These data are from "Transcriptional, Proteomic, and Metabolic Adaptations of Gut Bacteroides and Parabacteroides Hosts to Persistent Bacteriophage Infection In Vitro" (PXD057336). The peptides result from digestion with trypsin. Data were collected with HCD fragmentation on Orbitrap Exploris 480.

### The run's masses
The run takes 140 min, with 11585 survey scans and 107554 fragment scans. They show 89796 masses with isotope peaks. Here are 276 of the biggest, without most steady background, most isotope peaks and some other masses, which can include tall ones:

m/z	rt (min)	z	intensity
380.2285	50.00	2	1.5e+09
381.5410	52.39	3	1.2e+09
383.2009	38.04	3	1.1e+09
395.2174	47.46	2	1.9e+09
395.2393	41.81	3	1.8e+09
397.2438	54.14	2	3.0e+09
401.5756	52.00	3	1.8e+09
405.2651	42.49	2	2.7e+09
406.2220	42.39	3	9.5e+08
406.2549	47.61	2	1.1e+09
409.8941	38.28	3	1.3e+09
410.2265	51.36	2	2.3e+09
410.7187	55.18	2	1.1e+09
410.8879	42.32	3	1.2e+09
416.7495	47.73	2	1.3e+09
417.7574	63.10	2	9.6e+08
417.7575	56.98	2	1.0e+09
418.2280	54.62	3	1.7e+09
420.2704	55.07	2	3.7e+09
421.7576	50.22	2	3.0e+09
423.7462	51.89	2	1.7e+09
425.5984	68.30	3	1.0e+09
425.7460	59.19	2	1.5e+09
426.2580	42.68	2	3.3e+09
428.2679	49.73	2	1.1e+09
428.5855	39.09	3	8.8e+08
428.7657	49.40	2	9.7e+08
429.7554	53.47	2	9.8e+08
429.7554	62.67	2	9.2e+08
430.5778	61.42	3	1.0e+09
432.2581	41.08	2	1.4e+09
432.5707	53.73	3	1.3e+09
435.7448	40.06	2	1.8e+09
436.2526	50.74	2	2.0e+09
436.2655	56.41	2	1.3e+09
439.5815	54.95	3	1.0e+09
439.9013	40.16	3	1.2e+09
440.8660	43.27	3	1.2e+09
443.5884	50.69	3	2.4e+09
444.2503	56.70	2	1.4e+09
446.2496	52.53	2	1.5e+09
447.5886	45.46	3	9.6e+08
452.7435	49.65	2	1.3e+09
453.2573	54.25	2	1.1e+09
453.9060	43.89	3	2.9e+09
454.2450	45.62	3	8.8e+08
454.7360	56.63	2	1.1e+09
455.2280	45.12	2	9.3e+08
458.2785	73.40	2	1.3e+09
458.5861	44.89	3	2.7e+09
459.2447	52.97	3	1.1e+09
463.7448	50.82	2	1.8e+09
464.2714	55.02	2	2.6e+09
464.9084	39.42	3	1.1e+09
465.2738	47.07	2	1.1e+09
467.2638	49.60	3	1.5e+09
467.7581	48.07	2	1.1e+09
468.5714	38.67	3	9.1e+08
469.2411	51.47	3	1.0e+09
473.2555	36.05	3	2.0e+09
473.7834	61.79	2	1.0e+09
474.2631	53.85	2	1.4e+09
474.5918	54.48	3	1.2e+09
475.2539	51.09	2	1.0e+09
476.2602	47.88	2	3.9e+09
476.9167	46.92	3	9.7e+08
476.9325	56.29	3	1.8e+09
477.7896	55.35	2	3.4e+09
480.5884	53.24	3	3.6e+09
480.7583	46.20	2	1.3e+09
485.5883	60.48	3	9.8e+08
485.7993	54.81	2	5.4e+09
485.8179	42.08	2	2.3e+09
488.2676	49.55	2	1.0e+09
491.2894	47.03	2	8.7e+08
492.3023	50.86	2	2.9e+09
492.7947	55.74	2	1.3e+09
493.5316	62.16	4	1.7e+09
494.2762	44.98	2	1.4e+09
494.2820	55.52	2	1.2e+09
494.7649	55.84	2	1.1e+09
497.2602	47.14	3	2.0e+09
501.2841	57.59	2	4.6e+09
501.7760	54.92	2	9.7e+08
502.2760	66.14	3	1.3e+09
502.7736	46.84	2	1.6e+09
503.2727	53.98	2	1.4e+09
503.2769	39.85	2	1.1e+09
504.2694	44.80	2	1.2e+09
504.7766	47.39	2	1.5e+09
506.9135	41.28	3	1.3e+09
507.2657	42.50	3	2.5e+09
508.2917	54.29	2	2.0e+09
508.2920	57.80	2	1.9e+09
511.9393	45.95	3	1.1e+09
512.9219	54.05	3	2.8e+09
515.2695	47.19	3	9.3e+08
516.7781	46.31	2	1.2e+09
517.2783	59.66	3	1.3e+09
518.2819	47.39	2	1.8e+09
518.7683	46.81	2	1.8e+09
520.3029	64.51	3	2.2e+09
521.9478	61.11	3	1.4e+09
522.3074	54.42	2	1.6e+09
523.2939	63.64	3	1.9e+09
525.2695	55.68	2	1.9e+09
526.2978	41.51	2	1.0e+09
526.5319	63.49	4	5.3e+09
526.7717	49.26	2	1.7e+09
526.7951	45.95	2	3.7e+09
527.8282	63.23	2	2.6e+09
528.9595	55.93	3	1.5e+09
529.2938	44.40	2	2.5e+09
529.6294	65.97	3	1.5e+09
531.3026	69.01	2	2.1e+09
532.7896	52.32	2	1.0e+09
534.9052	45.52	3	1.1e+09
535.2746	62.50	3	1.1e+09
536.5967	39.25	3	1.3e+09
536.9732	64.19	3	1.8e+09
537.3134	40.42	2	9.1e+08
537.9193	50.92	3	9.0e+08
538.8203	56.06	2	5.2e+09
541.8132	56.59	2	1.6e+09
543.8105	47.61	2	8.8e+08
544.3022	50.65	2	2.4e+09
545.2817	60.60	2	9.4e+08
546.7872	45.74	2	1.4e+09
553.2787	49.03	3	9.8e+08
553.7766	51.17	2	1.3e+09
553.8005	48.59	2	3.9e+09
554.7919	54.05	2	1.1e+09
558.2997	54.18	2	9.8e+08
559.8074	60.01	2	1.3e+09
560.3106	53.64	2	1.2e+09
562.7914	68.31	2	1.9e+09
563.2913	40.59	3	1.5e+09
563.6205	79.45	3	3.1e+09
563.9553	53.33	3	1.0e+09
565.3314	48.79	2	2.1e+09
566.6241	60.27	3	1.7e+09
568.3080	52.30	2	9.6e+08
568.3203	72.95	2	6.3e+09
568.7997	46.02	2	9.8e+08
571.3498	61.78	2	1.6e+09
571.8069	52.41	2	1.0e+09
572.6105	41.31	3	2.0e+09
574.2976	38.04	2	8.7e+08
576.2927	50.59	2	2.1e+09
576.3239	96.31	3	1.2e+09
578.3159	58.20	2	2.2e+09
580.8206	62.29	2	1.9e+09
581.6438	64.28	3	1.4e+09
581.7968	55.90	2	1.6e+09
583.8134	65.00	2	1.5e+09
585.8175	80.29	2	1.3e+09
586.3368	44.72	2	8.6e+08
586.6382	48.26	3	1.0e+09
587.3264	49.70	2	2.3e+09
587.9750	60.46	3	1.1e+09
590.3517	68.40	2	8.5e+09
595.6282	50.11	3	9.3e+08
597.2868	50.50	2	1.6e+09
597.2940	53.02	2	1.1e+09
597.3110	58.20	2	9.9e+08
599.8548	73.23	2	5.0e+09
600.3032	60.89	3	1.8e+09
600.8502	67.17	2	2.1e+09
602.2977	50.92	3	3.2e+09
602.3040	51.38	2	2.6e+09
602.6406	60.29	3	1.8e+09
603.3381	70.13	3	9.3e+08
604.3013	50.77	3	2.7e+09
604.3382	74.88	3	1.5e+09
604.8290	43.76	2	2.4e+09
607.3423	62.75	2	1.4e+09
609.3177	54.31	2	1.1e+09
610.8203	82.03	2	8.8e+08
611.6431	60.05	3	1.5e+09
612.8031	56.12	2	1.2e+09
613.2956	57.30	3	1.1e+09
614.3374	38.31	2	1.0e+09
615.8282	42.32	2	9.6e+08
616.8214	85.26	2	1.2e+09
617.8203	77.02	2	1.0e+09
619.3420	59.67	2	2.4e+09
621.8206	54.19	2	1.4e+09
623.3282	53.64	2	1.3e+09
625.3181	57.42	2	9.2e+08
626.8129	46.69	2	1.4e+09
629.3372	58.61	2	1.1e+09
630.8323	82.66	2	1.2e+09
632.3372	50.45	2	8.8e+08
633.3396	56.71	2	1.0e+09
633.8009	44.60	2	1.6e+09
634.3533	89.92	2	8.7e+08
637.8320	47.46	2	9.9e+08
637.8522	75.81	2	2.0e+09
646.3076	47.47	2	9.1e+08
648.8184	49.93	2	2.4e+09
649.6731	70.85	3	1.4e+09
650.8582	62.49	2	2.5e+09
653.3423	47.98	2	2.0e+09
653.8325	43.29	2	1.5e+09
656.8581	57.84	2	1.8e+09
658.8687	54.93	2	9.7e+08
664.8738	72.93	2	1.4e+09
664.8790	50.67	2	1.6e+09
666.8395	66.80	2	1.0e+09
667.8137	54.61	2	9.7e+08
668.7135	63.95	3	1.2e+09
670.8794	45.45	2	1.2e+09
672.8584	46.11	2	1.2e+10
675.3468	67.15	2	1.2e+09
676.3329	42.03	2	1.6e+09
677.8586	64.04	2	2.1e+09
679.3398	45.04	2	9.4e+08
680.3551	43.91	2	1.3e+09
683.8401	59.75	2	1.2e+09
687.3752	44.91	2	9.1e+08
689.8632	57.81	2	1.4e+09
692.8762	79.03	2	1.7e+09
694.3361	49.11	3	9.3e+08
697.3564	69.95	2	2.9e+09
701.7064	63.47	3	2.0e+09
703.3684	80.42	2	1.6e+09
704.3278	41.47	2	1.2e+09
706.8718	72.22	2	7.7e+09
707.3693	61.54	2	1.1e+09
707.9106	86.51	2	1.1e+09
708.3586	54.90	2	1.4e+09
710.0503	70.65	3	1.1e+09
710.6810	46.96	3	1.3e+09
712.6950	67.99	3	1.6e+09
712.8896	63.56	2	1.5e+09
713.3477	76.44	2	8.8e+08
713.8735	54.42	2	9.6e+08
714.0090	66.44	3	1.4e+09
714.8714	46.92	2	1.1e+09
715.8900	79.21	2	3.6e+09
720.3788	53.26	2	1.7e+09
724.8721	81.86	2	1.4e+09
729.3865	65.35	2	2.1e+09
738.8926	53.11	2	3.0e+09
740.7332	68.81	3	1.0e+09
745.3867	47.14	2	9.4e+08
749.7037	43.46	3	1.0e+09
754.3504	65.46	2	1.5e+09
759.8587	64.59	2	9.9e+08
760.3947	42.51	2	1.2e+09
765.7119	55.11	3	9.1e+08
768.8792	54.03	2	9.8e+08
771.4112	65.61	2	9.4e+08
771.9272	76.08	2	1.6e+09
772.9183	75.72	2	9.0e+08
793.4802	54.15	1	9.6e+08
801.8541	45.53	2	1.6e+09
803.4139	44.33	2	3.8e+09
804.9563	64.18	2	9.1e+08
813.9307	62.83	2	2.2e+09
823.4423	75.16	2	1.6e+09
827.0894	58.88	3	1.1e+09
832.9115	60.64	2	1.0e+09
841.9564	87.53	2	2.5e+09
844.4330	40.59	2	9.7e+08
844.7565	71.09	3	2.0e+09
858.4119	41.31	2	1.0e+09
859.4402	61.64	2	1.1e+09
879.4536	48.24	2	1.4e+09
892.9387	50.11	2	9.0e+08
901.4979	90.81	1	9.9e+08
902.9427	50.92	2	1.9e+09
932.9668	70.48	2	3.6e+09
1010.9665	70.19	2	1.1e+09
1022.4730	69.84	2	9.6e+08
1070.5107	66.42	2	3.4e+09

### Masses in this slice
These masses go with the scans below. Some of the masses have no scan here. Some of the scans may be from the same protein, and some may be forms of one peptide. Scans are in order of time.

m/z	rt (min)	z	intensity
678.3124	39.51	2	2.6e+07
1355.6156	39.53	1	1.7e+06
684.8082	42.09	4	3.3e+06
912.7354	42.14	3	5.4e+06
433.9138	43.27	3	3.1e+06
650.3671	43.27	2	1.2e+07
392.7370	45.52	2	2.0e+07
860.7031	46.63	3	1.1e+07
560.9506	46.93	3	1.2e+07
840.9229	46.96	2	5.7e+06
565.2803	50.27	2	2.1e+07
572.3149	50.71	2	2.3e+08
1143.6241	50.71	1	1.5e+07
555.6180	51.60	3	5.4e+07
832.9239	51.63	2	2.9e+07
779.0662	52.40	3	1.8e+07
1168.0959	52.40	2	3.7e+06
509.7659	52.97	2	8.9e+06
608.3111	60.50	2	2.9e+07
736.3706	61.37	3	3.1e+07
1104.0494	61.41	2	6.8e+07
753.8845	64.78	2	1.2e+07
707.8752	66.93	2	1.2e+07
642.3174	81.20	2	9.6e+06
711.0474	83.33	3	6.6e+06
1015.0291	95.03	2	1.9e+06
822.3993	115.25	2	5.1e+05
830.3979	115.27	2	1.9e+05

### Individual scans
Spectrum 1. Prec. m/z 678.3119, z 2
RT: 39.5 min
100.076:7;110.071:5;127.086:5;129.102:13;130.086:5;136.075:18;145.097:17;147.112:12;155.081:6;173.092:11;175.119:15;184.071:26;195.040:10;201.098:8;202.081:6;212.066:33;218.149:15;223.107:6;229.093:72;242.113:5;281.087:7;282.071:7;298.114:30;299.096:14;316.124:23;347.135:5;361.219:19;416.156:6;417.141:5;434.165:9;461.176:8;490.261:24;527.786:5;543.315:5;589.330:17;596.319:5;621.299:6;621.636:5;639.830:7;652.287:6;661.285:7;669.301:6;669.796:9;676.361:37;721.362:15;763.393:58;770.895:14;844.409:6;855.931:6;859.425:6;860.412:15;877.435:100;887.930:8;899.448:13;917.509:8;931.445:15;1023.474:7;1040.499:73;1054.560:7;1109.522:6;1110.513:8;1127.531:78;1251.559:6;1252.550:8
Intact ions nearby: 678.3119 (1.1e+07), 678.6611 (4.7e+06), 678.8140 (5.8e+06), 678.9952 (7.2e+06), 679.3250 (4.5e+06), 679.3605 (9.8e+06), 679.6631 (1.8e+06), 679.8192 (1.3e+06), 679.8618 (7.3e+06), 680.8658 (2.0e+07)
Potential peptides:
  NNSYNSSVESVR - 99%
From: Vitellogenin II (BILFYP9_01217, A0A6N2STM0, Bacteroides intestinalis)
Annotated peaks:
  136.075 Y immonium
  175.119 y(1)
  184.071 int NS-H2O
  201.098 a(2)
  202.081 int NS
  212.066 b(2)-NH3
  229.093 b(2)
  298.114 b(3)-H2O
  299.096 b(3)-NH3
  316.124 b(3)
  361.219 y(3)
  461.176 b(4)-H2O
  490.261 y(4)
  589.330 y(5)
  669.301 p-H2O^2+
  669.796 p-NH3^2+
  676.361 y(6)
  763.393 y(7)
  859.425 y(8)-H2O
  860.412 y(8)-NH3
  877.435 y(8)
  1023.474 y(9)-NH3
  1040.499 y(9)
  1109.522 y(10)-H2O
  1110.513 y(10)-NH3
  1127.531 y(10)

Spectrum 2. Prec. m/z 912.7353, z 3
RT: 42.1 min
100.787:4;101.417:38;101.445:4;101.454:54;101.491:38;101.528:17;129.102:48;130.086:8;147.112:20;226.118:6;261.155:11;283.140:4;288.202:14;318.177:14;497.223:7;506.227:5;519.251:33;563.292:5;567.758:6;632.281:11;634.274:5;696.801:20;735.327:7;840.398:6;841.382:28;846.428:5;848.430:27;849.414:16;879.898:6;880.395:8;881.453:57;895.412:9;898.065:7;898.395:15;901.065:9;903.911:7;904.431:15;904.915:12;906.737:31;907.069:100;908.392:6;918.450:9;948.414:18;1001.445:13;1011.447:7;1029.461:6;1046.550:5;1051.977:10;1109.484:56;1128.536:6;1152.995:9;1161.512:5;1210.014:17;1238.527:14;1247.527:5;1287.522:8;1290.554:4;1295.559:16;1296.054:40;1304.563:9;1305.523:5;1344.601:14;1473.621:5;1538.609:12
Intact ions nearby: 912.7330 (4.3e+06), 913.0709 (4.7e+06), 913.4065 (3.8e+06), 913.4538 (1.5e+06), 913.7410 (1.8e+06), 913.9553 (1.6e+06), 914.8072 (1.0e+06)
Potential peptides:
  RAYTAYDTSVTDEERNETDSNGNK - 99%
From: DUF4270 domain-containing protein (DWZ32_19230, A0AB37M7U6, Bacteroides intestinalis)
Annotated peaks:
  129.102 y(1)-H2O
  130.086 y(1)-NH3
  147.112 y(1)
  261.155 y(2)
  318.177 y(3)
  506.227 b(9)-H2O^2+
  519.251 y(5)
  563.292 b(5)
  567.758 y(10)^2+
  632.281 y(11)^2+
  634.274 y(6)
  696.801 y(12)^2+
  735.327 y(7)
  841.382 b(7)
  879.898 b(15)^2+
  880.395 b(15)^2+ isotope
  906.737 p-H2O^3+
  907.069 p-NH3^3+
  948.414 y(17)^2+
  1001.445 b(17)^2+
  1011.447 b(9)-H2O
  1029.461 b(9)
  1051.977 b(18)^2+
  1109.484 b(19)^2+
  1128.536 b(10)
  1152.995 b(20)^2+
  1210.014 b(21)^2+
  1238.527 b(22)^2+
  1290.554 y(23)^2+
  1295.559 b(23)^2+
  1296.054 b(23)^2+ isotope
  1344.601 b(12)

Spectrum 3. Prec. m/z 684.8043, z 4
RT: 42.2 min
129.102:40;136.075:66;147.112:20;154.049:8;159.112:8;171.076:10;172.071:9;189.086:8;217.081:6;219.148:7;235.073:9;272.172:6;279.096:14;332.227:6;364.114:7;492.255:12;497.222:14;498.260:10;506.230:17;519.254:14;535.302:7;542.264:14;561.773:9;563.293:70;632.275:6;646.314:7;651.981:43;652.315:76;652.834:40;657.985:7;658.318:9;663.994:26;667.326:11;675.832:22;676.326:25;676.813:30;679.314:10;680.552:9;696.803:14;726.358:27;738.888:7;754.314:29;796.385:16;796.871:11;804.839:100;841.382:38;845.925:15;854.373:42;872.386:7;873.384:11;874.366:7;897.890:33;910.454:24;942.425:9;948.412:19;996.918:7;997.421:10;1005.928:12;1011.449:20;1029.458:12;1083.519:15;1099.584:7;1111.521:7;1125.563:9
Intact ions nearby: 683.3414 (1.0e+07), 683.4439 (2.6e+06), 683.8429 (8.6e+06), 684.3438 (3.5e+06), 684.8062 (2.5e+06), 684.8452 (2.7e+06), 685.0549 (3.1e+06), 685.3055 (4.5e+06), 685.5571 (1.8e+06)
The same neutral mass as scan 2, in a different charge state and at about the same time. The peaks in common include scan 2's b(5), b(7), b(9), y(1), y(5), y(11)^2+, y(12)^2+ and y(17)^2+.
Potential peptides:
  RAYTAYDTSVTDEERNETDSNGNK - 99%
From: DUF4270 domain-containing protein (DWZ32_19230, A0AB37M7U6, Bacteroides intestinalis)
Annotated peaks:
  129.102 y(1)-H2O
  136.075 Y immonium
  147.112 y(1)
  171.076 int TS-H2O
  172.071 int NG
  189.086 int TS
  217.081 int DT
  279.096 int YD
  492.255 b(4)
  506.230 b(9)-H2O^2+
  519.254 y(5)
  535.302 a(5)
  563.293 b(5)
  632.275 y(11)^2+
  680.552 p-NH3^4+
  696.803 y(12)^2+
  726.358 b(6)
  754.314 y(13)^2+
  804.839 y(14)^2+
  841.382 b(7)
  854.373 y(15)^2+
  897.890 y(16)^2+
  942.425 b(8)
  948.412 y(17)^2+
  996.918 y(18)-H2O^2+
  997.421 y(18)-NH3^2+
  1005.928 y(18)^2+
  1011.449 b(9)-H2O
  1029.458 b(9)

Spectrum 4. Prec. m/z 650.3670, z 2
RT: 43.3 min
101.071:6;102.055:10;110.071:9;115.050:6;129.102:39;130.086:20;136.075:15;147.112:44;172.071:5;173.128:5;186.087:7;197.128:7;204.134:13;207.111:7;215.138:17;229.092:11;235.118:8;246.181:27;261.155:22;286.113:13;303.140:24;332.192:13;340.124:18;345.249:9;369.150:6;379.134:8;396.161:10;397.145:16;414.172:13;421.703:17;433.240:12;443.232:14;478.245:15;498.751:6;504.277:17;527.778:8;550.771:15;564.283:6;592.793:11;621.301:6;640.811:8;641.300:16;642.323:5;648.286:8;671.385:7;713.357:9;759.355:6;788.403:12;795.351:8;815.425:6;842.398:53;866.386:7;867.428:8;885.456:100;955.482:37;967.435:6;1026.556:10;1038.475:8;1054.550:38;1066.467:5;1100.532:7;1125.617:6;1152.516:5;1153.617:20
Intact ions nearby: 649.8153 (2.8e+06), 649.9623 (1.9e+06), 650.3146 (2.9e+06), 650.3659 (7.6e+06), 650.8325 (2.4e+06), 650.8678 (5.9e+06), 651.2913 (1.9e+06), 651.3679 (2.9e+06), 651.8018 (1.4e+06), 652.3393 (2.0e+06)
Potential peptides:
  RTSAPAEEIVVK - 90%
From: Vitellogenin II (BILFYP9_01217, A0A6N2STM0, Bacteroides intestinalis)
Annotated peaks:
  102.055 E immonium
  129.102 y(1)-H2O
  130.086 y(1)-NH3
  147.112 y(1)
  246.181 y(2)
  345.249 y(3)
  421.703 b(8)^2+
  478.245 b(9)^2+
  527.778 b(10)^2+
  713.357 b(7)
  842.398 b(8)
  955.482 b(9)
  1026.556 a(10)
  1054.550 b(10)
  1125.617 y(11)-H2O
  1153.617 b(11)

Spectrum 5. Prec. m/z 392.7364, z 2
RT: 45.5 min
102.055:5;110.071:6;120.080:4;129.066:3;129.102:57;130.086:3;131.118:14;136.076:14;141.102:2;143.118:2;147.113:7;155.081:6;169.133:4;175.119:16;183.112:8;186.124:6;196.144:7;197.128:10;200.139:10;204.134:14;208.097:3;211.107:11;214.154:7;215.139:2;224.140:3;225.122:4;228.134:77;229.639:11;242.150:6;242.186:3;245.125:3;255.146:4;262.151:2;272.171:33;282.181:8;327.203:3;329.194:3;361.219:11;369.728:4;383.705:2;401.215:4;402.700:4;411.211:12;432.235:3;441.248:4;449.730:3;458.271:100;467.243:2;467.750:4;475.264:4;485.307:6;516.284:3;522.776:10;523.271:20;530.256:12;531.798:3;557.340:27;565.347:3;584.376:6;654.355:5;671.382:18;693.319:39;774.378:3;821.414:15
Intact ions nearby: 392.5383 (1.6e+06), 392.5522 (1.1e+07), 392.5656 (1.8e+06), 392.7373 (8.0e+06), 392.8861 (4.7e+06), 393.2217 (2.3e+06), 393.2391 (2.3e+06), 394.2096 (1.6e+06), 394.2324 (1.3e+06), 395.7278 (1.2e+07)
Potential peptides:
  LNVPVSR - 99%
From: Putative bidirectional hydrogenase complex protein HoxE (HMPREF2531_01039, A0A139LR53, Bacteroides intestinalis)
Annotated peaks:
  169.133 int VP-CO
  175.119 y(1)
  197.128 int VP
  200.139 a(2)
  211.107 b(2)-NH3
  228.134 b(2)
  229.639 y(4)^2+
  245.125 y(2)-NH3
  262.151 y(2)
  327.203 b(3)
  361.219 y(3)
  441.248 y(4)-NH3
  458.271 y(4)
  557.340 y(5)
  654.355 y(6)-NH3
  671.382 y(6)
Likely also present: LQIKYEEPR [z=3] - b(2) 242.150, y(2) 272.171, y(3) 401.215, y(4) 530.256, y(5) 693.319, y(6) 821.414

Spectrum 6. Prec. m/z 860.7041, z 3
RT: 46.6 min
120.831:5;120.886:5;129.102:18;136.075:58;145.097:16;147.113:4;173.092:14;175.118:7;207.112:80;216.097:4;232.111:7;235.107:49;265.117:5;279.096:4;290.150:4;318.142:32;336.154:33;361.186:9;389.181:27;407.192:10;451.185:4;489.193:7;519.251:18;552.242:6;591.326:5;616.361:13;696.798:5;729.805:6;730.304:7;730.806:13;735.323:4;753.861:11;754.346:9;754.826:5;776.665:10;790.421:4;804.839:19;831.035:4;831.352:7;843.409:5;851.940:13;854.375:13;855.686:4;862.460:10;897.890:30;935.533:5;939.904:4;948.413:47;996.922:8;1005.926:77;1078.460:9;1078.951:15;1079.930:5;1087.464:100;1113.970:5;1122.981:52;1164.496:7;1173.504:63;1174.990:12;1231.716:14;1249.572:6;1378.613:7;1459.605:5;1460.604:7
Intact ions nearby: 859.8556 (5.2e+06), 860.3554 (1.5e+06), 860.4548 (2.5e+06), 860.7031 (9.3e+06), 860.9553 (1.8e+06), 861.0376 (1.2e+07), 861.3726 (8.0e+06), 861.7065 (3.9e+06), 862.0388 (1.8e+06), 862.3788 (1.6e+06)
Compared with scan 2, this peptide measures about 156.09 Da lighter. Shared peaks include that scan's y(1), y(5), y(7), y(12)^2+ and y(17)^2+. Moved by the same mass: scan 2's b(5) to 407.192 (b(4) here).
Potential peptides:
  AYTAYDTSVTDEERNETDSNGNK - 99%
From: DUF4270 domain-containing protein (DWZ32_19230, A0AB37M7U6, Bacteroides intestinalis)
Annotated peaks:
  129.102 y(1)-H2O
  136.075 Y immonium
  145.097 int TA-CO
  147.113 y(1)
  173.092 int TA
  207.112 a(2)
  235.107 b(2)
  265.117 int YT
  279.096 int YD
  318.142 b(3)-H2O
  336.154 b(3)
  389.181 b(4)-H2O
  407.192 b(4)
  451.185 int TAYD
  519.251 y(5)
  552.242 b(5)-H2O
  696.798 y(12)^2+
  735.323 y(7)
  804.839 y(14)^2+
  854.375 y(15)^2+
  897.890 y(16)^2+
  939.904 y(17)-NH3^2+
  948.413 y(17)^2+
  996.922 y(18)-H2O^2+
  1005.926 y(18)^2+
  1078.460 y(19)-H2O^2+
  1078.951 y(19)-NH3^2+
  1087.464 y(19)^2+
  1113.970 y(20)-H2O^2+
  1122.981 y(20)^2+
  1164.496 y(21)-H2O^2+
  1173.504 y(21)^2+

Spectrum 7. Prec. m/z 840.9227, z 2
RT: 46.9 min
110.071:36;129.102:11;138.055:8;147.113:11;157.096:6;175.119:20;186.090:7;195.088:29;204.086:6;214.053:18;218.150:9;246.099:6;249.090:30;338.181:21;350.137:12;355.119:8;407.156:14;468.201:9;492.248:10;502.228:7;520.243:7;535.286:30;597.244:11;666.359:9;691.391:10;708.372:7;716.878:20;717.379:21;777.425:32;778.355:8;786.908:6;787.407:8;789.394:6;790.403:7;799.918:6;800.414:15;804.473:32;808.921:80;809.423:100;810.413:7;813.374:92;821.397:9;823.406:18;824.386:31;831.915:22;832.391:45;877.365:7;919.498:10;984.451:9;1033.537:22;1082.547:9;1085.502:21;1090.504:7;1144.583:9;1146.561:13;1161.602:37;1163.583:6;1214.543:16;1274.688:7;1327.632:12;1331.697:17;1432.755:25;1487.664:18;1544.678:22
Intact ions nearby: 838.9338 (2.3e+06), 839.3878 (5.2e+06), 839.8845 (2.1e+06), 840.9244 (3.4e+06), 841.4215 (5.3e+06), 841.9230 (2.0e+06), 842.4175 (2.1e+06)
Potential peptides:
  TM(+15.99)TGIQNDLRPGYAK - 99%
From: DUF4270 domain-containing protein (DWZ32_19230, A0AB37M7U6, Bacteroides intestinalis)
Annotated peaks:
  129.102 y(1)-H2O
  147.113 y(1)
  218.150 y(2)
  249.090 b(2)
  350.137 b(3)
  407.156 b(4)
  492.248 a(5)
  502.228 b(5)-H2O
  520.243 b(5)
  535.286 y(5)
  666.359 y(12)^2+
  691.391 y(6)
  708.372 y(13)-NH3^2+
  716.878 y(13)^2+
  717.379 y(13)^2+ isotope
  790.403 y(14)^2+
  804.473 y(7)
  808.921 p-CH4SO^2+
  809.423 p-CH4SO^2+ isotope
  813.374 b(8)-CH4SO
  831.915 p-H2O^2+
  877.365 b(8)
  919.498 y(8)
  1033.537 y(9)
  1144.583 y(10)-NH3
  1146.561 b(10)
  1161.602 y(10)
  1274.688 y(11)
  1331.697 y(12)
  1432.755 y(13)
Likely also present: HGC(+57.02)LETYC(+57.02)SATGVAR [z=2] - y(1) 175.119, b(2) 195.088, b(3) 355.119, b(4) 468.201, b(5) 597.244, y(8) 821.397, y(9) 984.451, y(10) 1085.502, y(11) 1214.543, y(12) 1327.632, y(13) 1487.664, y(14) 1544.678

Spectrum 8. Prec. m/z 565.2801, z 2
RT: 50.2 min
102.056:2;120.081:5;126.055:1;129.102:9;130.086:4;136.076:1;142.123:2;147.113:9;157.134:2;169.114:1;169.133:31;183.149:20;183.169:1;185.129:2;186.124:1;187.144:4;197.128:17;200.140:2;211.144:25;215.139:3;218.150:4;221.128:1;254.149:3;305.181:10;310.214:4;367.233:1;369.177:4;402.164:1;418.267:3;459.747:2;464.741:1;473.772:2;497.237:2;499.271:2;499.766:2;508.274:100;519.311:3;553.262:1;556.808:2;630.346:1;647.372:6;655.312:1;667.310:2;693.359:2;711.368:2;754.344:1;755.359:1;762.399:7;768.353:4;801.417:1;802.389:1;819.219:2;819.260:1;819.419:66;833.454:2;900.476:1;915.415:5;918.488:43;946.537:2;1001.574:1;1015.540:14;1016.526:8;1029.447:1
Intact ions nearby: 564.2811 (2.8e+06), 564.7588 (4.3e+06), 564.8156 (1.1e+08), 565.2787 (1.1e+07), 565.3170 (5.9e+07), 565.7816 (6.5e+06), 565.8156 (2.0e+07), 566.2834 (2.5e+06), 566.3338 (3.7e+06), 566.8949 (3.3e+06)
Potential peptides:
  LTFTNYNEK - 90%
From: DUF4270 domain-containing protein (DWZ32_19230, A0AB37M7U6, Bacteroides intestinalis)
Annotated peaks:
  102.056 E immonium
  120.081 F immonium
  129.102 y(1)-H2O
  130.086 y(1)-NH3
  136.076 Y immonium
  147.113 y(1)
  187.144 a(2)
  197.128 b(2)-H2O
  215.139 b(2)
  553.262 y(4)
  667.310 y(5)
  768.353 y(6)
  915.415 y(7)
Likely also present: LPVGDQTLSAK [z=2] - b(2) 211.144, y(2) 218.150, y(3) 305.181, b(3) 310.214, b(4) 367.233, y(4) 418.267, y(5) 519.311, y(6) 647.372, b(7) 711.368, y(7) 762.399, y(8) 819.419, y(9) 918.488, y(10) 1015.540

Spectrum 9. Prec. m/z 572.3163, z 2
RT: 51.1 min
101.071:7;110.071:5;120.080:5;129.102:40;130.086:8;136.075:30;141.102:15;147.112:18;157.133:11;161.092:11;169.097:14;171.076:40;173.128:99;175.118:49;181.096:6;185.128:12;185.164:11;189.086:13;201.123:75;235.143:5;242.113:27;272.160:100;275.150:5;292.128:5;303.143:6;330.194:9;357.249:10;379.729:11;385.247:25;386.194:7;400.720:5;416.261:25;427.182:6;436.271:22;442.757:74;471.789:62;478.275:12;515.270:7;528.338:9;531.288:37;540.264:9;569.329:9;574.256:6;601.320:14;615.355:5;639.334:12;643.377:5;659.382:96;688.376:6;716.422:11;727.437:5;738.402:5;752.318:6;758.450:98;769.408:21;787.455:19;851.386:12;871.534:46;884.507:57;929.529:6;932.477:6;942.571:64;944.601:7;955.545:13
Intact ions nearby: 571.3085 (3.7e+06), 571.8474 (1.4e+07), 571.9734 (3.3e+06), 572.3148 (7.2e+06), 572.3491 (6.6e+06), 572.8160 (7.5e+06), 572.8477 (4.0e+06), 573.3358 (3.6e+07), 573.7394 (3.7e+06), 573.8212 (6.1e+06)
Potential peptides:
  TSAPAEEIVVK - 99%
From: Vitellogenin II (BILFYP9_01217, A0A6N2STM0, Bacteroides intestinalis)
Annotated peaks:
  129.102 y(1)-H2O
  130.086 y(1)-NH3
  147.112 y(1)
  161.092 a(2)
  171.076 b(2)-H2O
  189.086 b(2)
  242.113 b(3)-H2O
  427.182 int PAEE
  442.757 y(8)^2+
  478.275 y(9)^2+
  540.264 int PAEEI
  639.334 int PAEEIV
  716.422 y(6)
  787.455 y(7)
  884.507 y(8)
  955.545 y(9)
Likely also present: SLALVKDQLR [z=2] - y(1) 175.118, b(2) 201.123, b(3) 272.160, b(4) 385.247, y(3) 416.261, y(4) 531.288, y(5) 659.382, b(7) 727.437, y(6) 758.450, y(7) 871.534, y(8) 942.571

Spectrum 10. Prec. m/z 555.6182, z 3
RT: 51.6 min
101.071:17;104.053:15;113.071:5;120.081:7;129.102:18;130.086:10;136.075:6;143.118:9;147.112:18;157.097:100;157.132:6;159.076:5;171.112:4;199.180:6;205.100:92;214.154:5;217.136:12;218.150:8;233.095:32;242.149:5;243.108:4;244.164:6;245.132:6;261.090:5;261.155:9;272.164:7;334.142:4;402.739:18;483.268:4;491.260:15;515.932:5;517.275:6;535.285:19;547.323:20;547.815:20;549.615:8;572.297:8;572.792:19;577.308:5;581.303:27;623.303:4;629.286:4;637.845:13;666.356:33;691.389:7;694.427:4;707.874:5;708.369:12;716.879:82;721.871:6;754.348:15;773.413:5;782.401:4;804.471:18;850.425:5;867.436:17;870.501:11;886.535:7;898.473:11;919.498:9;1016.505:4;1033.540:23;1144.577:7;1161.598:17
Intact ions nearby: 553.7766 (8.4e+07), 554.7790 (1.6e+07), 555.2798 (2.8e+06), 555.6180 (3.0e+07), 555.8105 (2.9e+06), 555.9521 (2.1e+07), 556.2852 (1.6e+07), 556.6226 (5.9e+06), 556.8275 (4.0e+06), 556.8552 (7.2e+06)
Compared with scan 7, the neutral mass is about 16.00 Da lighter. Shared peaks include scan 7's y(5), y(6), y(7), y(8), y(9), y(10), y(12)^2+ and y(13)^2+. Shifted by that mass, divided by the ion's charge: that scan's b(2) to 233.095, b(3) to 334.142, y(14)^2+ to 782.401.
Potential peptides:
  TMTGIQNDLRPGYAK - 99%
From: DUF4270 domain-containing protein (DWZ32_19230, A0AB37M7U6, Bacteroides intestinalis)
Annotated peaks:
  101.071 Q immonium
  104.053 M immonium
  129.102 y(1)-H2O
  130.086 y(1)-NH3
  136.075 Y immonium
  143.118 int GI-CO
  147.112 y(1)
  159.076 int TG
  171.112 int GI
  205.100 a(2)
  214.154 int IQ-CO
  218.150 y(2)
  233.095 b(2)
  242.149 int IQ
  243.108 int QN
  334.142 b(3)
  402.739 y(7)^2+
  517.275 y(9)^2+
  535.285 y(5)
  549.615 p-H2O^3+
  572.297 y(10)-H2O^2+
  572.792 y(10)-NH3^2+
  581.303 y(10)^2+
  637.845 y(11)^2+
  666.356 y(12)^2+
  691.389 y(6)
  707.874 y(13)-H2O^2+
  708.369 y(13)-NH3^2+
  716.879 y(13)^2+
  782.401 y(14)^2+
  804.471 y(7)
  919.498 y(8)
  1016.505 y(9)-NH3
  1033.540 y(9)
  1144.577 y(10)-NH3
  1161.598 y(10)

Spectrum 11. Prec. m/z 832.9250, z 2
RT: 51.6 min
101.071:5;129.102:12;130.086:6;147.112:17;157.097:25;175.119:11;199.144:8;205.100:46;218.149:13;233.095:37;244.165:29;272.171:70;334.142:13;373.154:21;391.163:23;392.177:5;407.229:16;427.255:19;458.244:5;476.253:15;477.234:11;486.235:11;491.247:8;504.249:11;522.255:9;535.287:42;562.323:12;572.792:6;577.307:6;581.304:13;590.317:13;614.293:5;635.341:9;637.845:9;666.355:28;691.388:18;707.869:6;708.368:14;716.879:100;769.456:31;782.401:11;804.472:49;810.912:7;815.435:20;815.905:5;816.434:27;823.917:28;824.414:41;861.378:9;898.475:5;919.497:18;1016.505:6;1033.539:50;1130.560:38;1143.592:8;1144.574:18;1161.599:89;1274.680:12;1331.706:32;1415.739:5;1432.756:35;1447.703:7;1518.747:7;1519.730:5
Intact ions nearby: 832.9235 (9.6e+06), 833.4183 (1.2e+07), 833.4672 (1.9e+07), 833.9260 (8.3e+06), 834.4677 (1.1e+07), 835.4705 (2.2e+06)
Same neutral mass as scan 10, in a different charge state and at about the same time. Shared peaks include that scan's y(8), y(9), y(10), y(10)^2+, y(11)^2+, y(12)^2+, y(13)^2+ and y(14)^2+.
Potential peptides:
  TMTGIQNDLRPGYAK - 99%
From: DUF4270 domain-containing protein (DWZ32_19230, A0AB37M7U6, Bacteroides intestinalis)
Annotated peaks:
  101.071 Q immonium
  129.102 y(1)-H2O
  130.086 y(1)-NH3
  147.112 y(1)
  205.100 a(2)
  218.149 y(2)
  233.095 b(2)
  334.142 b(3)
  373.154 b(4)-H2O
  391.163 b(4)
  476.253 a(5)
  486.235 b(5)-H2O
  504.249 b(5)
  535.287 y(5)
  572.792 y(10)-NH3^2+
  581.304 y(10)^2+
  614.293 b(6)-H2O
  637.845 y(11)^2+
  666.355 y(12)^2+
  691.388 y(6)
  707.869 y(13)-H2O^2+
  708.368 y(13)-NH3^2+
  716.879 y(13)^2+
  782.401 y(14)^2+
  804.472 y(7)
  823.917 p-H2O^2+
  824.414 p-NH3^2+
  861.378 b(8)
  919.497 y(8)
  1016.505 y(9)-NH3
  1033.539 y(9)
  1130.560 b(10)
  1143.592 y(10)-H2O
  1144.574 y(10)-NH3
  1161.599 y(10)
  1274.680 y(11)
  1331.706 y(12)
  1432.756 y(13)
  1447.703 b(13)
  1518.747 b(14)

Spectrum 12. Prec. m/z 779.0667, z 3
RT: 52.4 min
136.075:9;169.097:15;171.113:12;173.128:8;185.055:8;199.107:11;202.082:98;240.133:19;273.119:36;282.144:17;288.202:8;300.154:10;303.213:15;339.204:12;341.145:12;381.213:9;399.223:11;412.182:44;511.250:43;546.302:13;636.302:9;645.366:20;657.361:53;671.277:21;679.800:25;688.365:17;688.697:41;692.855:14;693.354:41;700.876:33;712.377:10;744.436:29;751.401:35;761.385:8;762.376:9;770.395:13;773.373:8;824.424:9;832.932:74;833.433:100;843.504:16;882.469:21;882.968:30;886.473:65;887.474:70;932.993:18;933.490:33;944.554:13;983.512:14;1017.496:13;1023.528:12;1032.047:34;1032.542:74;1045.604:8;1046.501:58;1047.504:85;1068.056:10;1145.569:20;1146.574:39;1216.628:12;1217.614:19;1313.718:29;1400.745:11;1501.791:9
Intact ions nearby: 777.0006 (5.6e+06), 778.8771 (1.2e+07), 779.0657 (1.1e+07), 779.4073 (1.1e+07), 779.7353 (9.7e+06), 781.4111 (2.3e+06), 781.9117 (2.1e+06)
Potential peptides:
  SNAPTTVYTSPGNTTVVVQDRK - 99%
From: Vitellogenin II (BILFYP9_01217, A0A6N2STM0, Bacteroides intestinalis)
Annotated peaks:
  136.075 Y immonium
  185.055 b(2)-NH3
  202.082 b(2)
  273.119 b(3)
  282.144 int PTT-H2O
  300.154 int PTT
  303.213 y(2)
  399.223 int PTTV
  546.302 y(4)
  645.366 y(5)
  657.361 y(12)^2+
  688.365 y(19)^3+
  688.697 y(19)^3+ isotope
  700.876 y(13)^2+
  744.436 y(6)
  751.401 y(14)^2+
  824.424 y(15)-NH3^2+
  832.932 y(15)^2+
  833.433 y(15)^2+ isotope
  843.504 y(7)
  882.469 y(16)^2+
  882.968 y(16)^2+ isotope
  932.993 y(17)^2+
  933.490 y(17)^2+ isotope
  944.554 y(8)
  983.512 y(18)^2+
  1023.528 y(19)-NH3^2+
  1032.047 y(19)^2+
  1032.542 y(19)^2+ isotope
  1045.604 y(9)
  1313.718 y(12)
  1400.745 y(13)
  1501.791 y(14)

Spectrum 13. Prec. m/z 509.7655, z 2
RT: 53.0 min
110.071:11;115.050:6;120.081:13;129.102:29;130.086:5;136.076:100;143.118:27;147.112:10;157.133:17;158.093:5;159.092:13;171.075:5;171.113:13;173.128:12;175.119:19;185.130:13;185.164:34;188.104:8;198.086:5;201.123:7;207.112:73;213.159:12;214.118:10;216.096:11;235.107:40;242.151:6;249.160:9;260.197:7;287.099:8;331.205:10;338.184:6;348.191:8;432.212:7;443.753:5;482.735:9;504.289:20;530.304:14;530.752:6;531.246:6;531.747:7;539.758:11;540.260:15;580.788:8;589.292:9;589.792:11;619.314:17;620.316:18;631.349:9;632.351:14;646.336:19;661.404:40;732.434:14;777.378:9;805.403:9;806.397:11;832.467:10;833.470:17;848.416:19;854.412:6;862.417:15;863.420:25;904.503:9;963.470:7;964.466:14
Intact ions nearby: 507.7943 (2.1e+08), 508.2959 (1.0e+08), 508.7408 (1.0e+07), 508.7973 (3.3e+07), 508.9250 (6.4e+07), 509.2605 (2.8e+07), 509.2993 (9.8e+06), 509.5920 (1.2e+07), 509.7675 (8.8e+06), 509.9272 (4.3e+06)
Potential peptides:
  GGGDAPLIYR - 80%
From: Heparinase II/III-like C-terminal domain-containing protein (HMPREF2531_04116, A0A139KXR8, Bacteroides intestinalis), if the peptide is right
Annotated peaks:
  115.050 b(2)
  136.076 Y immonium
  158.093 y(1)-NH3
  175.119 y(1)
  287.099 b(4)
  331.205 y(5)^2+
  338.184 y(2)
  661.404 y(5)
  732.434 y(6)

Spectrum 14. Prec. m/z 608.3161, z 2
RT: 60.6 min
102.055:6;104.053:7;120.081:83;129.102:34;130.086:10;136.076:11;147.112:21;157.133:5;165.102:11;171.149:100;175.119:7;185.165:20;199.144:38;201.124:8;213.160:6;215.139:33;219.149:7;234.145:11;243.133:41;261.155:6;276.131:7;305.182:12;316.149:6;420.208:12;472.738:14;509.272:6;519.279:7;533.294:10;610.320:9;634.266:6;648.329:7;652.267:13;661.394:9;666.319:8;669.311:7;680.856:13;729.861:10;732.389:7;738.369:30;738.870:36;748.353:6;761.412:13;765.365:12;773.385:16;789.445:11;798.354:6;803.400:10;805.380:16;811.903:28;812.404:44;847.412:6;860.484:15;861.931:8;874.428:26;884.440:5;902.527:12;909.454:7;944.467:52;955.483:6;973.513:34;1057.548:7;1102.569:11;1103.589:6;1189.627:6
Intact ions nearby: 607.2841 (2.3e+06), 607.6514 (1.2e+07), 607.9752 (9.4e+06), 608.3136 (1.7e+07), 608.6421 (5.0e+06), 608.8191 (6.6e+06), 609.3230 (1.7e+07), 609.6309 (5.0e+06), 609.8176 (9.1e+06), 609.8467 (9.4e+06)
Potential peptides:
  LEVTYTTFNK - 99%
From: DUF4270 domain-containing protein (DWZ32_19230, A0AB37M7U6, Bacteroides intestinalis)
Annotated peaks:
  102.055 E immonium
  120.081 F immonium
  129.102 y(1)-H2O
  130.086 y(1)-NH3
  136.076 Y immonium
  147.112 y(1)
  215.139 a(2)
  243.133 b(2)
  261.155 y(2)
  509.272 y(4)
  610.320 y(5)
  773.385 y(6)
  874.428 y(7)
  955.483 b(8)
  973.513 y(8)
Likely also present: FQQTM(+15.99)ILPDNVDKEK [z=3] - y(4) 519.279, y(6) 732.389, b(6) 765.365, y(7) 847.412, y(8) 944.467, y(9) 1057.548

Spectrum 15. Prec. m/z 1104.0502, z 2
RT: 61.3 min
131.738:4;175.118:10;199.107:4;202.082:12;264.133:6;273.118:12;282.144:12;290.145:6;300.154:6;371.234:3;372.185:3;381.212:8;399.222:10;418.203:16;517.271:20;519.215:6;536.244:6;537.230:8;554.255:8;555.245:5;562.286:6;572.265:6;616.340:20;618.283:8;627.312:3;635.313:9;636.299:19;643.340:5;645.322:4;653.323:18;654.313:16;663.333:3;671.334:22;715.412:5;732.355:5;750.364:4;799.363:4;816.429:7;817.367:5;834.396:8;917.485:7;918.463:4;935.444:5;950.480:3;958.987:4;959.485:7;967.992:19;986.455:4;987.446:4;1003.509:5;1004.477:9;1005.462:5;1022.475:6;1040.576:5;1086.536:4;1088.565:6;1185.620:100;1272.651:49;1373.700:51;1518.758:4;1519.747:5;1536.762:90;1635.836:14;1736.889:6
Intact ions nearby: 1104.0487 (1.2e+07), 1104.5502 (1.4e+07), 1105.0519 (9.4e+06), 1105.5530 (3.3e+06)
Relative to scan 12, the neutral mass is about 128.09 Da lighter. The peaks in common include that scan's b(2) and b(3). Moved by the same mass: scan 12's y(2) to 175.118 (y(1) here), y(4) to 418.203 (y(3) here), y(5) to 517.271 (y(4) here), y(6) to 616.340 (y(5) here), y(7) to 715.412 (y(6) here).
Potential peptides:
  SNAPTTVYTSPGNTTVVVQDR - 99%
From: Vitellogenin II (BILFYP9_01217, A0A6N2STM0, Bacteroides intestinalis)
Annotated peaks:
  175.118 y(1)
  199.107 int PT
  202.082 b(2)
  273.118 b(3)
  282.144 int PTT-H2O
  290.145 y(2)
  300.154 int PTT
  399.222 int PTTV
  418.203 y(3)
  517.271 y(4)
  554.255 b(6)-H2O
  562.286 int PTTVY
  572.265 b(6)
  616.340 y(5)
  643.340 a(7)
  653.323 b(7)-H2O
  654.313 b(7)-NH3
  663.333 int PTTVYT
  671.334 b(7)
  715.412 y(6)
  817.367 b(8)-NH3
  834.396 b(8)
  935.444 b(9)
  958.987 y(18)-H2O^2+
  959.485 y(18)-NH3^2+
  967.992 y(18)^2+
  1003.509 y(19)^2+
  1022.475 b(10)
  1088.565 y(10)
  1185.620 y(11)
  1272.651 y(12)
  1373.700 y(13)
  1518.758 y(14)-H2O
  1519.747 y(14)-NH3
  1536.762 y(14)
  1635.836 y(15)
  1736.889 y(16)

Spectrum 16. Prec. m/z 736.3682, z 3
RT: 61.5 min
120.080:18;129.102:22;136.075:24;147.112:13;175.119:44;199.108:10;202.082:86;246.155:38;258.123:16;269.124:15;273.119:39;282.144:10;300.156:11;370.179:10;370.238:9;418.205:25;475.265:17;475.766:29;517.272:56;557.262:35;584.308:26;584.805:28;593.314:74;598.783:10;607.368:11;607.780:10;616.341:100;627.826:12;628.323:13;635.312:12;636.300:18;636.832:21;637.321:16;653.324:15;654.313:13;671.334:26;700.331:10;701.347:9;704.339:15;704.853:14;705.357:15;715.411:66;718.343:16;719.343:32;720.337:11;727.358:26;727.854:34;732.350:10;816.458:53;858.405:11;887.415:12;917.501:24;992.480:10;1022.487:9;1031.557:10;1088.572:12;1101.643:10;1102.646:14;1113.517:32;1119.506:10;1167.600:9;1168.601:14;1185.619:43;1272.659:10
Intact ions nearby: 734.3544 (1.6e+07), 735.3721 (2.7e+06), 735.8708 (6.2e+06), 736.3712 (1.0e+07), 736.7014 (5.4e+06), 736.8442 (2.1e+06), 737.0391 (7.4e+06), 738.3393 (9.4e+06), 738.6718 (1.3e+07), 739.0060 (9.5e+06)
Same neutral mass as scan 15, at another charge and at about the same time. Shared peaks include scan 15's y(1), y(3), y(4), y(5), y(6), y(10), y(11) and y(12).
Potential peptides:
  SNAPTTVYTSPGNTTVVVQDR - 99%
From: Vitellogenin II (BILFYP9_01217, A0A6N2STM0, Bacteroides intestinalis)
Annotated peaks:
  136.075 Y immonium
  175.119 y(1)
  199.108 int PT
  202.082 b(2)
  269.124 int PGN
  273.119 b(3)
  300.156 y(5)-NH3^2+
  418.205 y(3)
  517.272 y(4)
  584.308 y(11)-H2O^2+
  584.805 y(11)-NH3^2+
  593.314 y(11)^2+
  616.341 y(5)
  627.826 y(12)-H2O^2+
  628.323 y(12)-NH3^2+
  636.832 y(12)^2+
  653.324 b(7)-H2O
  654.313 b(7)-NH3
  671.334 b(7)
  715.411 y(6)
  816.458 y(7)
  917.501 y(8)
  1022.487 b(10)
  1031.557 y(9)
  1088.572 y(10)
  1167.600 y(11)-H2O
  1168.601 y(11)-NH3
  1185.619 y(11)
  1272.659 y(12)

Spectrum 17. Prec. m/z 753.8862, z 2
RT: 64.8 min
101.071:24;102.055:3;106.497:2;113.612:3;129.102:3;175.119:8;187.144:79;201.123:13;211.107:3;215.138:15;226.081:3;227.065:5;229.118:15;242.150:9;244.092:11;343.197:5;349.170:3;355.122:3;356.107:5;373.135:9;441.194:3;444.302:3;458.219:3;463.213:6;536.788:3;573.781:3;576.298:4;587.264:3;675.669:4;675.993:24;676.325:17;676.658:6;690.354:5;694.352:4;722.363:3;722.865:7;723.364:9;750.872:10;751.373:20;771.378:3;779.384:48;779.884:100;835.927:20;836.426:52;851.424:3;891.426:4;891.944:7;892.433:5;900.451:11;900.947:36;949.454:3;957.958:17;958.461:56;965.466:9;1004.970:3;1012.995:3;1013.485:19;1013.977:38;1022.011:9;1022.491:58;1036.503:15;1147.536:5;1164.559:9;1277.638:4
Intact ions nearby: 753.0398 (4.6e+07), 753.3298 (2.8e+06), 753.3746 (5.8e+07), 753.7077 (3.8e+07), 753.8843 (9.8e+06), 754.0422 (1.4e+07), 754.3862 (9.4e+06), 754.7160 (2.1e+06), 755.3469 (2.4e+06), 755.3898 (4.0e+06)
Potential peptides:
  EVIQANQFLNSDK selected as M+1 - 90%
From: DUF4270 domain-containing protein (DWZ32_19230, A0AB37M7U6, Bacteroides intestinalis)
Annotated peaks:
  101.071 Q immonium
  102.055 a(1)
  129.102 y(1)-H2O
  201.123 a(2)
  211.107 b(2)-H2O
  229.118 b(2)
  349.170 y(3)
  463.213 y(4)
  573.781 y(10)-H2O^2+
  576.298 y(5)
  723.364 y(6)
  851.424 y(7)
  965.466 y(8)
  1036.503 y(9)
  1147.536 y(10)-NH3
  1164.559 y(10)
  1277.638 y(11)

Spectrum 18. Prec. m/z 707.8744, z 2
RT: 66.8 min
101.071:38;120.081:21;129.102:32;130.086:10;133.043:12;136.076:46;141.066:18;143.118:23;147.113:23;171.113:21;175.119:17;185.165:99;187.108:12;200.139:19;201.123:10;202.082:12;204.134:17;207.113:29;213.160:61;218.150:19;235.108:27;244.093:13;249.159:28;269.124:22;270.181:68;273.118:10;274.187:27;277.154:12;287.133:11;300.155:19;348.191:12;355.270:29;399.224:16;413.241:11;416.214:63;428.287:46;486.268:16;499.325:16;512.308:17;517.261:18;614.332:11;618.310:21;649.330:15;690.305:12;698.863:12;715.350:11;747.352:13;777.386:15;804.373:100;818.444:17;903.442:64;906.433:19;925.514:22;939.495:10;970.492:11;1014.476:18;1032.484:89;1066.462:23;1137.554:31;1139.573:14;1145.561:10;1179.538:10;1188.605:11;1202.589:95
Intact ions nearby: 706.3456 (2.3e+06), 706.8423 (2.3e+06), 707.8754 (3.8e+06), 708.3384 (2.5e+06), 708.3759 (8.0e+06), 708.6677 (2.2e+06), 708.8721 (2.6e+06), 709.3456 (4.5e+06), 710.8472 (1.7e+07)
Potential peptides:
  VLGIEVGETTPDGK - 99%
From: Putative bidirectional hydrogenase complex protein HoxE (HMPREF2531_01039, A0A139LR53, Bacteroides intestinalis)
Annotated peaks:
  129.102 y(1)-H2O
  130.086 y(1)-NH3
  143.118 int LG-CO
  147.113 y(1)
  171.113 int LG
  185.165 a(2)
  187.108 y(2)-NH3
  204.134 y(2)
  213.160 b(2)
  270.181 b(3)
  300.155 int GIE
  399.224 int GIEV
  413.241 int LGIE
  416.214 y(4)
  512.308 b(5)
  517.261 y(5)
  618.310 y(6)
  649.330 y(13)-H2O^2+
  698.863 p-H2O^2+
  747.352 y(7)
  804.373 y(8)
  903.442 y(9)
  1014.476 y(10)-H2O
  1032.484 y(10)
  1145.561 y(11)
  1202.589 y(12)

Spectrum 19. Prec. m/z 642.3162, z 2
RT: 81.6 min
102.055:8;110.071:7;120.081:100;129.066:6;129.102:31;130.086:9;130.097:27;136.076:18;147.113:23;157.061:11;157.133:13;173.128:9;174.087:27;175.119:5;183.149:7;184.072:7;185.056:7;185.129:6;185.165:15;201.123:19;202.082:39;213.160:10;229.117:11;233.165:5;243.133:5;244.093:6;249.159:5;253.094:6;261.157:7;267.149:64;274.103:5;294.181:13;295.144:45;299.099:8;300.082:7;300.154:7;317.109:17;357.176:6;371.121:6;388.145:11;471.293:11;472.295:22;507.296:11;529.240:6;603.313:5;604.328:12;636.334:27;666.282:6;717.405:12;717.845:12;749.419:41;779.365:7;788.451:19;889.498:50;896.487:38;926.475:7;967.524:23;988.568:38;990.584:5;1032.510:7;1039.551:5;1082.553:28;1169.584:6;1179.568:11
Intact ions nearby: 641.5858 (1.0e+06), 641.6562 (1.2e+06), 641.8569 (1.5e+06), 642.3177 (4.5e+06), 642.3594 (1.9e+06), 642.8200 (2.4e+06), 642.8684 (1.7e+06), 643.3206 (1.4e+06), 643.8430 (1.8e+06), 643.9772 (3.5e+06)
Potential peptides:
  NSDAFIENVFK - 99%
From: DUF4270 domain-containing protein (DWZ32_19230, A0AB37M7U6, Bacteroides intestinalis)
Annotated peaks:
  102.055 E immonium
  120.081 F immonium
  129.102 y(1)-H2O
  130.086 y(1)-NH3
  147.113 y(1)
  174.087 a(2)
  184.072 b(2)-H2O
  185.056 b(2)-NH3
  202.082 b(2)
  233.165 int FI-CO
  243.133 int IE
  244.093 int EN
  261.157 int FI
  274.103 int SDA
  294.181 y(2)
  299.099 b(3)-H2O
  300.082 b(3)-NH3
  317.109 b(3)
  357.176 int IEN
  371.121 b(4)-NH3
  388.145 b(4)
  507.296 y(4)
  636.334 y(5)
  749.419 y(6)
  896.487 y(7)
  967.524 y(8)
  1082.553 y(9)
  1169.584 y(10)

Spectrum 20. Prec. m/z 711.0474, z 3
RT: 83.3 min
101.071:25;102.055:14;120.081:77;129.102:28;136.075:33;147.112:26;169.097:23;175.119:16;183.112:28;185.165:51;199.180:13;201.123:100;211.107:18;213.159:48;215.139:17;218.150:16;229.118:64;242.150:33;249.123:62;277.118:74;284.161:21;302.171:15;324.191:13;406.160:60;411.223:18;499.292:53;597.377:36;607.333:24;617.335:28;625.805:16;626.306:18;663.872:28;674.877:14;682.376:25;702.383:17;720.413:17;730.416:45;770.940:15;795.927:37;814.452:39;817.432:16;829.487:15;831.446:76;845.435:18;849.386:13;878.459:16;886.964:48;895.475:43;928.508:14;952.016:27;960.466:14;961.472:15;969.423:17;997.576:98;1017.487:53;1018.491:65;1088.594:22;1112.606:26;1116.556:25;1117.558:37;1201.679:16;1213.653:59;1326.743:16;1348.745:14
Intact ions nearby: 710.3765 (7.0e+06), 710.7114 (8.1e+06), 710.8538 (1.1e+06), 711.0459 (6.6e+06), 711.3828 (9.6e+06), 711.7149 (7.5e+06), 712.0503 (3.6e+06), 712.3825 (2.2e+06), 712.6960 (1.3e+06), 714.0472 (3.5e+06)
Potential peptides:
  EVIQANQFLNSDKIAELAK - 99%
From: DUF4270 domain-containing protein (DWZ32_19230, A0AB37M7U6, Bacteroides intestinalis)
Annotated peaks:
  101.071 Q immonium
  102.055 a(1)
  120.081 F immonium
  129.102 y(1)-H2O
  147.112 y(1)
  201.123 a(2)
  211.107 b(2)-H2O
  218.150 y(2)
  229.118 b(2)
  324.191 b(3)-H2O
  674.877 y(12)^2+
  795.927 y(14)^2+
  831.446 y(15)^2+
  886.964 y(16)-NH3^2+
  895.475 y(16)^2+
  952.016 y(17)^2+
  1088.594 y(10)
  1201.679 y(11)
  1348.745 y(12)
Likely also present: IVISQANSTVVGDYGTITYK [z=3] - b(2) 213.159, y(3) 411.223, y(6) 682.376, y(7) 845.435, y(8) 960.466, y(9) 1017.487, y(10) 1116.556

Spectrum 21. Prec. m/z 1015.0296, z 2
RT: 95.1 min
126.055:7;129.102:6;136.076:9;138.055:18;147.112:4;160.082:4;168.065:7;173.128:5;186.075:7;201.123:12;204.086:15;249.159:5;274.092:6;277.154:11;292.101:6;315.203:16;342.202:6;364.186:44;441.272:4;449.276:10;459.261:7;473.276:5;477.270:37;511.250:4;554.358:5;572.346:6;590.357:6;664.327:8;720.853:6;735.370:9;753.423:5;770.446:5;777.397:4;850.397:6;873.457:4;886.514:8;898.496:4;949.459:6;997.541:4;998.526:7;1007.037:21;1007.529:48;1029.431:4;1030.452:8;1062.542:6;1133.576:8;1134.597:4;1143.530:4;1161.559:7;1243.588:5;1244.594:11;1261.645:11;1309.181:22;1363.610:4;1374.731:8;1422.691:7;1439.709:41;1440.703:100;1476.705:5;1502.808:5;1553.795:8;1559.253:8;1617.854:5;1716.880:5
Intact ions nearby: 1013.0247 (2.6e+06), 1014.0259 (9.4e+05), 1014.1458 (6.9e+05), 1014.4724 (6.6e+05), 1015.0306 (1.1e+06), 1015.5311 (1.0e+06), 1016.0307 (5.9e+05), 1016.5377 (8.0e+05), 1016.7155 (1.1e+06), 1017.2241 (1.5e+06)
Potential peptides:
  TVYLIPVTISYDTSNNTK - 99%
From: DUF4270 domain-containing protein (DWZ32_19230, A0AB37M7U6, Bacteroides intestinalis)
Annotated peaks:
  129.102 y(1)-H2O
  136.076 Y immonium
  147.112 y(1)
  173.128 a(2)
  201.123 b(2)
  364.186 b(3)
  449.276 a(4)
  459.261 b(4)-H2O
  477.270 b(4)
  572.346 b(5)-H2O
  590.357 b(5)
  664.327 y(6)
  1029.431 y(9)
  1243.588 y(11)
  1422.691 y(13)-NH3
  1439.709 y(13)
  1553.795 b(14)

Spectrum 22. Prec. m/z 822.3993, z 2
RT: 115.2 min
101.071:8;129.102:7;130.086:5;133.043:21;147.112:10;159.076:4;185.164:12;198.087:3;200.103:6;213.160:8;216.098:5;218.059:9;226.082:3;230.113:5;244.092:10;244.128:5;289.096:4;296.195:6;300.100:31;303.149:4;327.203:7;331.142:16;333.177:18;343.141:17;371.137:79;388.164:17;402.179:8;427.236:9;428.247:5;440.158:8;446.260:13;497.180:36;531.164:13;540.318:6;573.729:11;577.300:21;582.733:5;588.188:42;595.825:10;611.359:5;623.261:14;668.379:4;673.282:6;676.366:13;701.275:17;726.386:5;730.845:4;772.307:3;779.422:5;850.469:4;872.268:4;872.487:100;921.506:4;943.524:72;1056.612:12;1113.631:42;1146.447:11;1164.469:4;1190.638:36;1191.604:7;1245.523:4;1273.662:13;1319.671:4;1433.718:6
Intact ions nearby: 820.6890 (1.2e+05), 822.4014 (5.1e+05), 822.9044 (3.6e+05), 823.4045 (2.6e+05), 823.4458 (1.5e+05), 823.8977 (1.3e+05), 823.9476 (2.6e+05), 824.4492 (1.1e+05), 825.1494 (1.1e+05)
Potential peptides:
  C(+39.99)VGAC(+57.02)GLAPVVMIGEK - 70%
From: Putative bidirectional hydrogenase complex protein HoxE (HMPREF2531_01039, A0A139LR53, Bacteroides intestinalis), if the peptide is right
Annotated peaks:
  129.102 y(1)-H2O
  130.086 y(1)-NH3
  133.043 C(cam) immonium
  147.112 y(1)
  218.059 int C(+57.02)G
  289.096 int GAC(+57.02)
  296.195 int PVV
  300.100 b(3)
  331.142 int C(+57.02)GL
  333.177 y(3)
  343.141 a(4)
  371.137 b(4)
  388.164 int VGAC(+57.02)
  402.179 int AC(+57.02)GL
  427.236 int PVVM
  428.247 y(4)-H2O
  446.260 y(4)
  531.164 b(5)
  540.318 int PVVMI
  577.300 y(5)
  588.188 b(6)
  673.282 a(7)
  676.366 y(6)
  701.275 b(7)
  772.307 b(8)
  872.487 y(8)
  943.524 y(9)
  1056.612 y(10)
  1113.631 y(11)
  1273.662 y(12)

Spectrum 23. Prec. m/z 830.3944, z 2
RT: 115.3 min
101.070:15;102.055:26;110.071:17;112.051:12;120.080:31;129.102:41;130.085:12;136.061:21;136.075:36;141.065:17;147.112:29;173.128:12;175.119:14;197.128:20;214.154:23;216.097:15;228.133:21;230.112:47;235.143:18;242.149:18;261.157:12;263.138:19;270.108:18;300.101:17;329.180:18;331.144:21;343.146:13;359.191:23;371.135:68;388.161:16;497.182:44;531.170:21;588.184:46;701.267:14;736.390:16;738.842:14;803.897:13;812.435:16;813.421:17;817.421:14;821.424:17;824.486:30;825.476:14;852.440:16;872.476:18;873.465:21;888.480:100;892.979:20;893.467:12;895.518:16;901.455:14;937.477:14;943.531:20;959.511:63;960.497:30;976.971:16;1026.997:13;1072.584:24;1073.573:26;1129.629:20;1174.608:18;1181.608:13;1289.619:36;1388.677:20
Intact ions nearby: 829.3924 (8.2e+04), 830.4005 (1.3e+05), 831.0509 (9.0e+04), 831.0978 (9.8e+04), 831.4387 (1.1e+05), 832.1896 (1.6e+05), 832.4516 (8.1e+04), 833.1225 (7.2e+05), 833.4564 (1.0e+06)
Potential peptides:
  C(+39.99)VGAC(+57.02)GLAPVVM(+15.99)IGEK - 35%
From: Putative bidirectional hydrogenase complex protein HoxE (HMPREF2531_01039, A0A139LR53, Bacteroides intestinalis), if the peptide is right
Annotated peaks:
  102.055 E immonium
  129.102 y(1)-H2O
  130.085 y(1)-NH3
  147.112 y(1)
  228.133 int VGA
  242.149 int GLA
  300.101 b(3)
  331.144 int C(+57.02)GL
  371.135 b(4)
  388.161 int VGAC(+57.02)
  531.170 b(5)
  588.184 b(6)
  701.267 b(7)
  824.486 y(8)-CH4SO
  888.480 y(8)
  895.518 y(9)-CH4SO
  959.511 y(9)
  1072.584 y(10)
  1129.629 y(11)

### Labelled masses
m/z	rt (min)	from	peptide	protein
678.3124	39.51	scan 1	NNSYNSSVESVR	Vitellogenin II (A0A6N2STM0)
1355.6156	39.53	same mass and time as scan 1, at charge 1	NNSYNSSVESVR	Vitellogenin II (A0A6N2STM0)
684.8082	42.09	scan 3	RAYTAYDTSVTDEERNETDSNGNK	DUF4270 domain-containing protein (A0AB37M7U6)
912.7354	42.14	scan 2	RAYTAYDTSVTDEERNETDSNGNK	DUF4270 domain-containing protein (A0AB37M7U6)
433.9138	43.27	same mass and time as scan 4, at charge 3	RTSAPAEEIVVK	Vitellogenin II (A0A6N2STM0)
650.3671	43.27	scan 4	RTSAPAEEIVVK	Vitellogenin II (A0A6N2STM0)
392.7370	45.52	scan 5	LNVPVSR	Putative bidirectional hydrogenase complex protein HoxE (A0A139LR53)
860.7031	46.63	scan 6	AYTAYDTSVTDEERNETDSNGNK	DUF4270 domain-containing protein (A0AB37M7U6)
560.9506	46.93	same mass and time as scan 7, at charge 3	TM(+15.99)TGIQNDLRPGYAK	DUF4270 domain-containing protein (A0AB37M7U6)
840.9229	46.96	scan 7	TM(+15.99)TGIQNDLRPGYAK	DUF4270 domain-containing protein (A0AB37M7U6)
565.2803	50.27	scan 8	LTFTNYNEK	DUF4270 domain-containing protein (A0AB37M7U6)
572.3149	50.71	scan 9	TSAPAEEIVVK	Vitellogenin II (A0A6N2STM0)
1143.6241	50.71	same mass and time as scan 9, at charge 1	TSAPAEEIVVK	Vitellogenin II (A0A6N2STM0)
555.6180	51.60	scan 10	TMTGIQNDLRPGYAK	DUF4270 domain-containing protein (A0AB37M7U6)
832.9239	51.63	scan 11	TMTGIQNDLRPGYAK	DUF4270 domain-containing protein (A0AB37M7U6)
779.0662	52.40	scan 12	SNAPTTVYTSPGNTTVVVQDRK	Vitellogenin II (A0A6N2STM0)
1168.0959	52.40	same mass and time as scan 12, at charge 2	SNAPTTVYTSPGNTTVVVQDRK	Vitellogenin II (A0A6N2STM0)
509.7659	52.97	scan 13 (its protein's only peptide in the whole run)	GGGDAPLIYR (uncertain)	Heparinase II/III-like C-terminal domain-containing protein (A0A139KXR8), if the peptide is right (rests on one peptide)
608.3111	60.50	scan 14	LEVTYTTFNK	DUF4270 domain-containing protein (A0AB37M7U6)
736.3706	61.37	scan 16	SNAPTTVYTSPGNTTVVVQDR	Vitellogenin II (A0A6N2STM0)
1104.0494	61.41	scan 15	SNAPTTVYTSPGNTTVVVQDR	Vitellogenin II (A0A6N2STM0)
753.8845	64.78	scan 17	EVIQANQFLNSDK selected as M+1	DUF4270 domain-containing protein (A0AB37M7U6)
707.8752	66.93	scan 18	VLGIEVGETTPDGK	Putative bidirectional hydrogenase complex protein HoxE (A0A139LR53)
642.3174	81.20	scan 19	NSDAFIENVFK	DUF4270 domain-containing protein (A0AB37M7U6)
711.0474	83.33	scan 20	EVIQANQFLNSDKIAELAK	DUF4270 domain-containing protein (A0AB37M7U6)
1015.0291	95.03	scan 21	TVYLIPVTISYDTSNNTK	DUF4270 domain-containing protein (A0AB37M7U6)
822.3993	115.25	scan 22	C(+39.99)VGAC(+57.02)GLAPVVMIGEK (uncertain)	Putative bidirectional hydrogenase complex protein HoxE (A0A139LR53), if the peptide is right
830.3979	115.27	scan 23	C(+39.99)VGAC(+57.02)GLAPVVM(+15.99)IGEK (only a guess)	Putative bidirectional hydrogenase complex protein HoxE (A0A139LR53), if the peptide is right

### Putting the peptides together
- Scans 1, 4, 9, 12, 15 and 16: 5 peptides of Vitellogenin II (BILFYP9_01217, A0A6N2STM0, Bacteroides intestinalis). These scans cover residues 44-77 and 360-371 of its 472 residues.
- Scans 2, 3, 6, 7, 8, 10, 11, 14, 17, 19, 20 and 21: 9 peptides of DUF4270 domain-containing protein (DWZ32_19230, A0AB37M7U6, Bacteroides intestinalis). These scans cover residues 169-192, 224-234, 298-316, 354-362, 456-488 and 507-516 of its 516 residues.
- Scans 5 and 18: 2 peptides of Putative bidirectional hydrogenase complex protein HoxE (HMPREF2531_01039, A0A139LR53, Bacteroides intestinalis). These scans cover residues 54-60 and 104-117 of its 158 residues. Scans 22 and 23 may belong here too.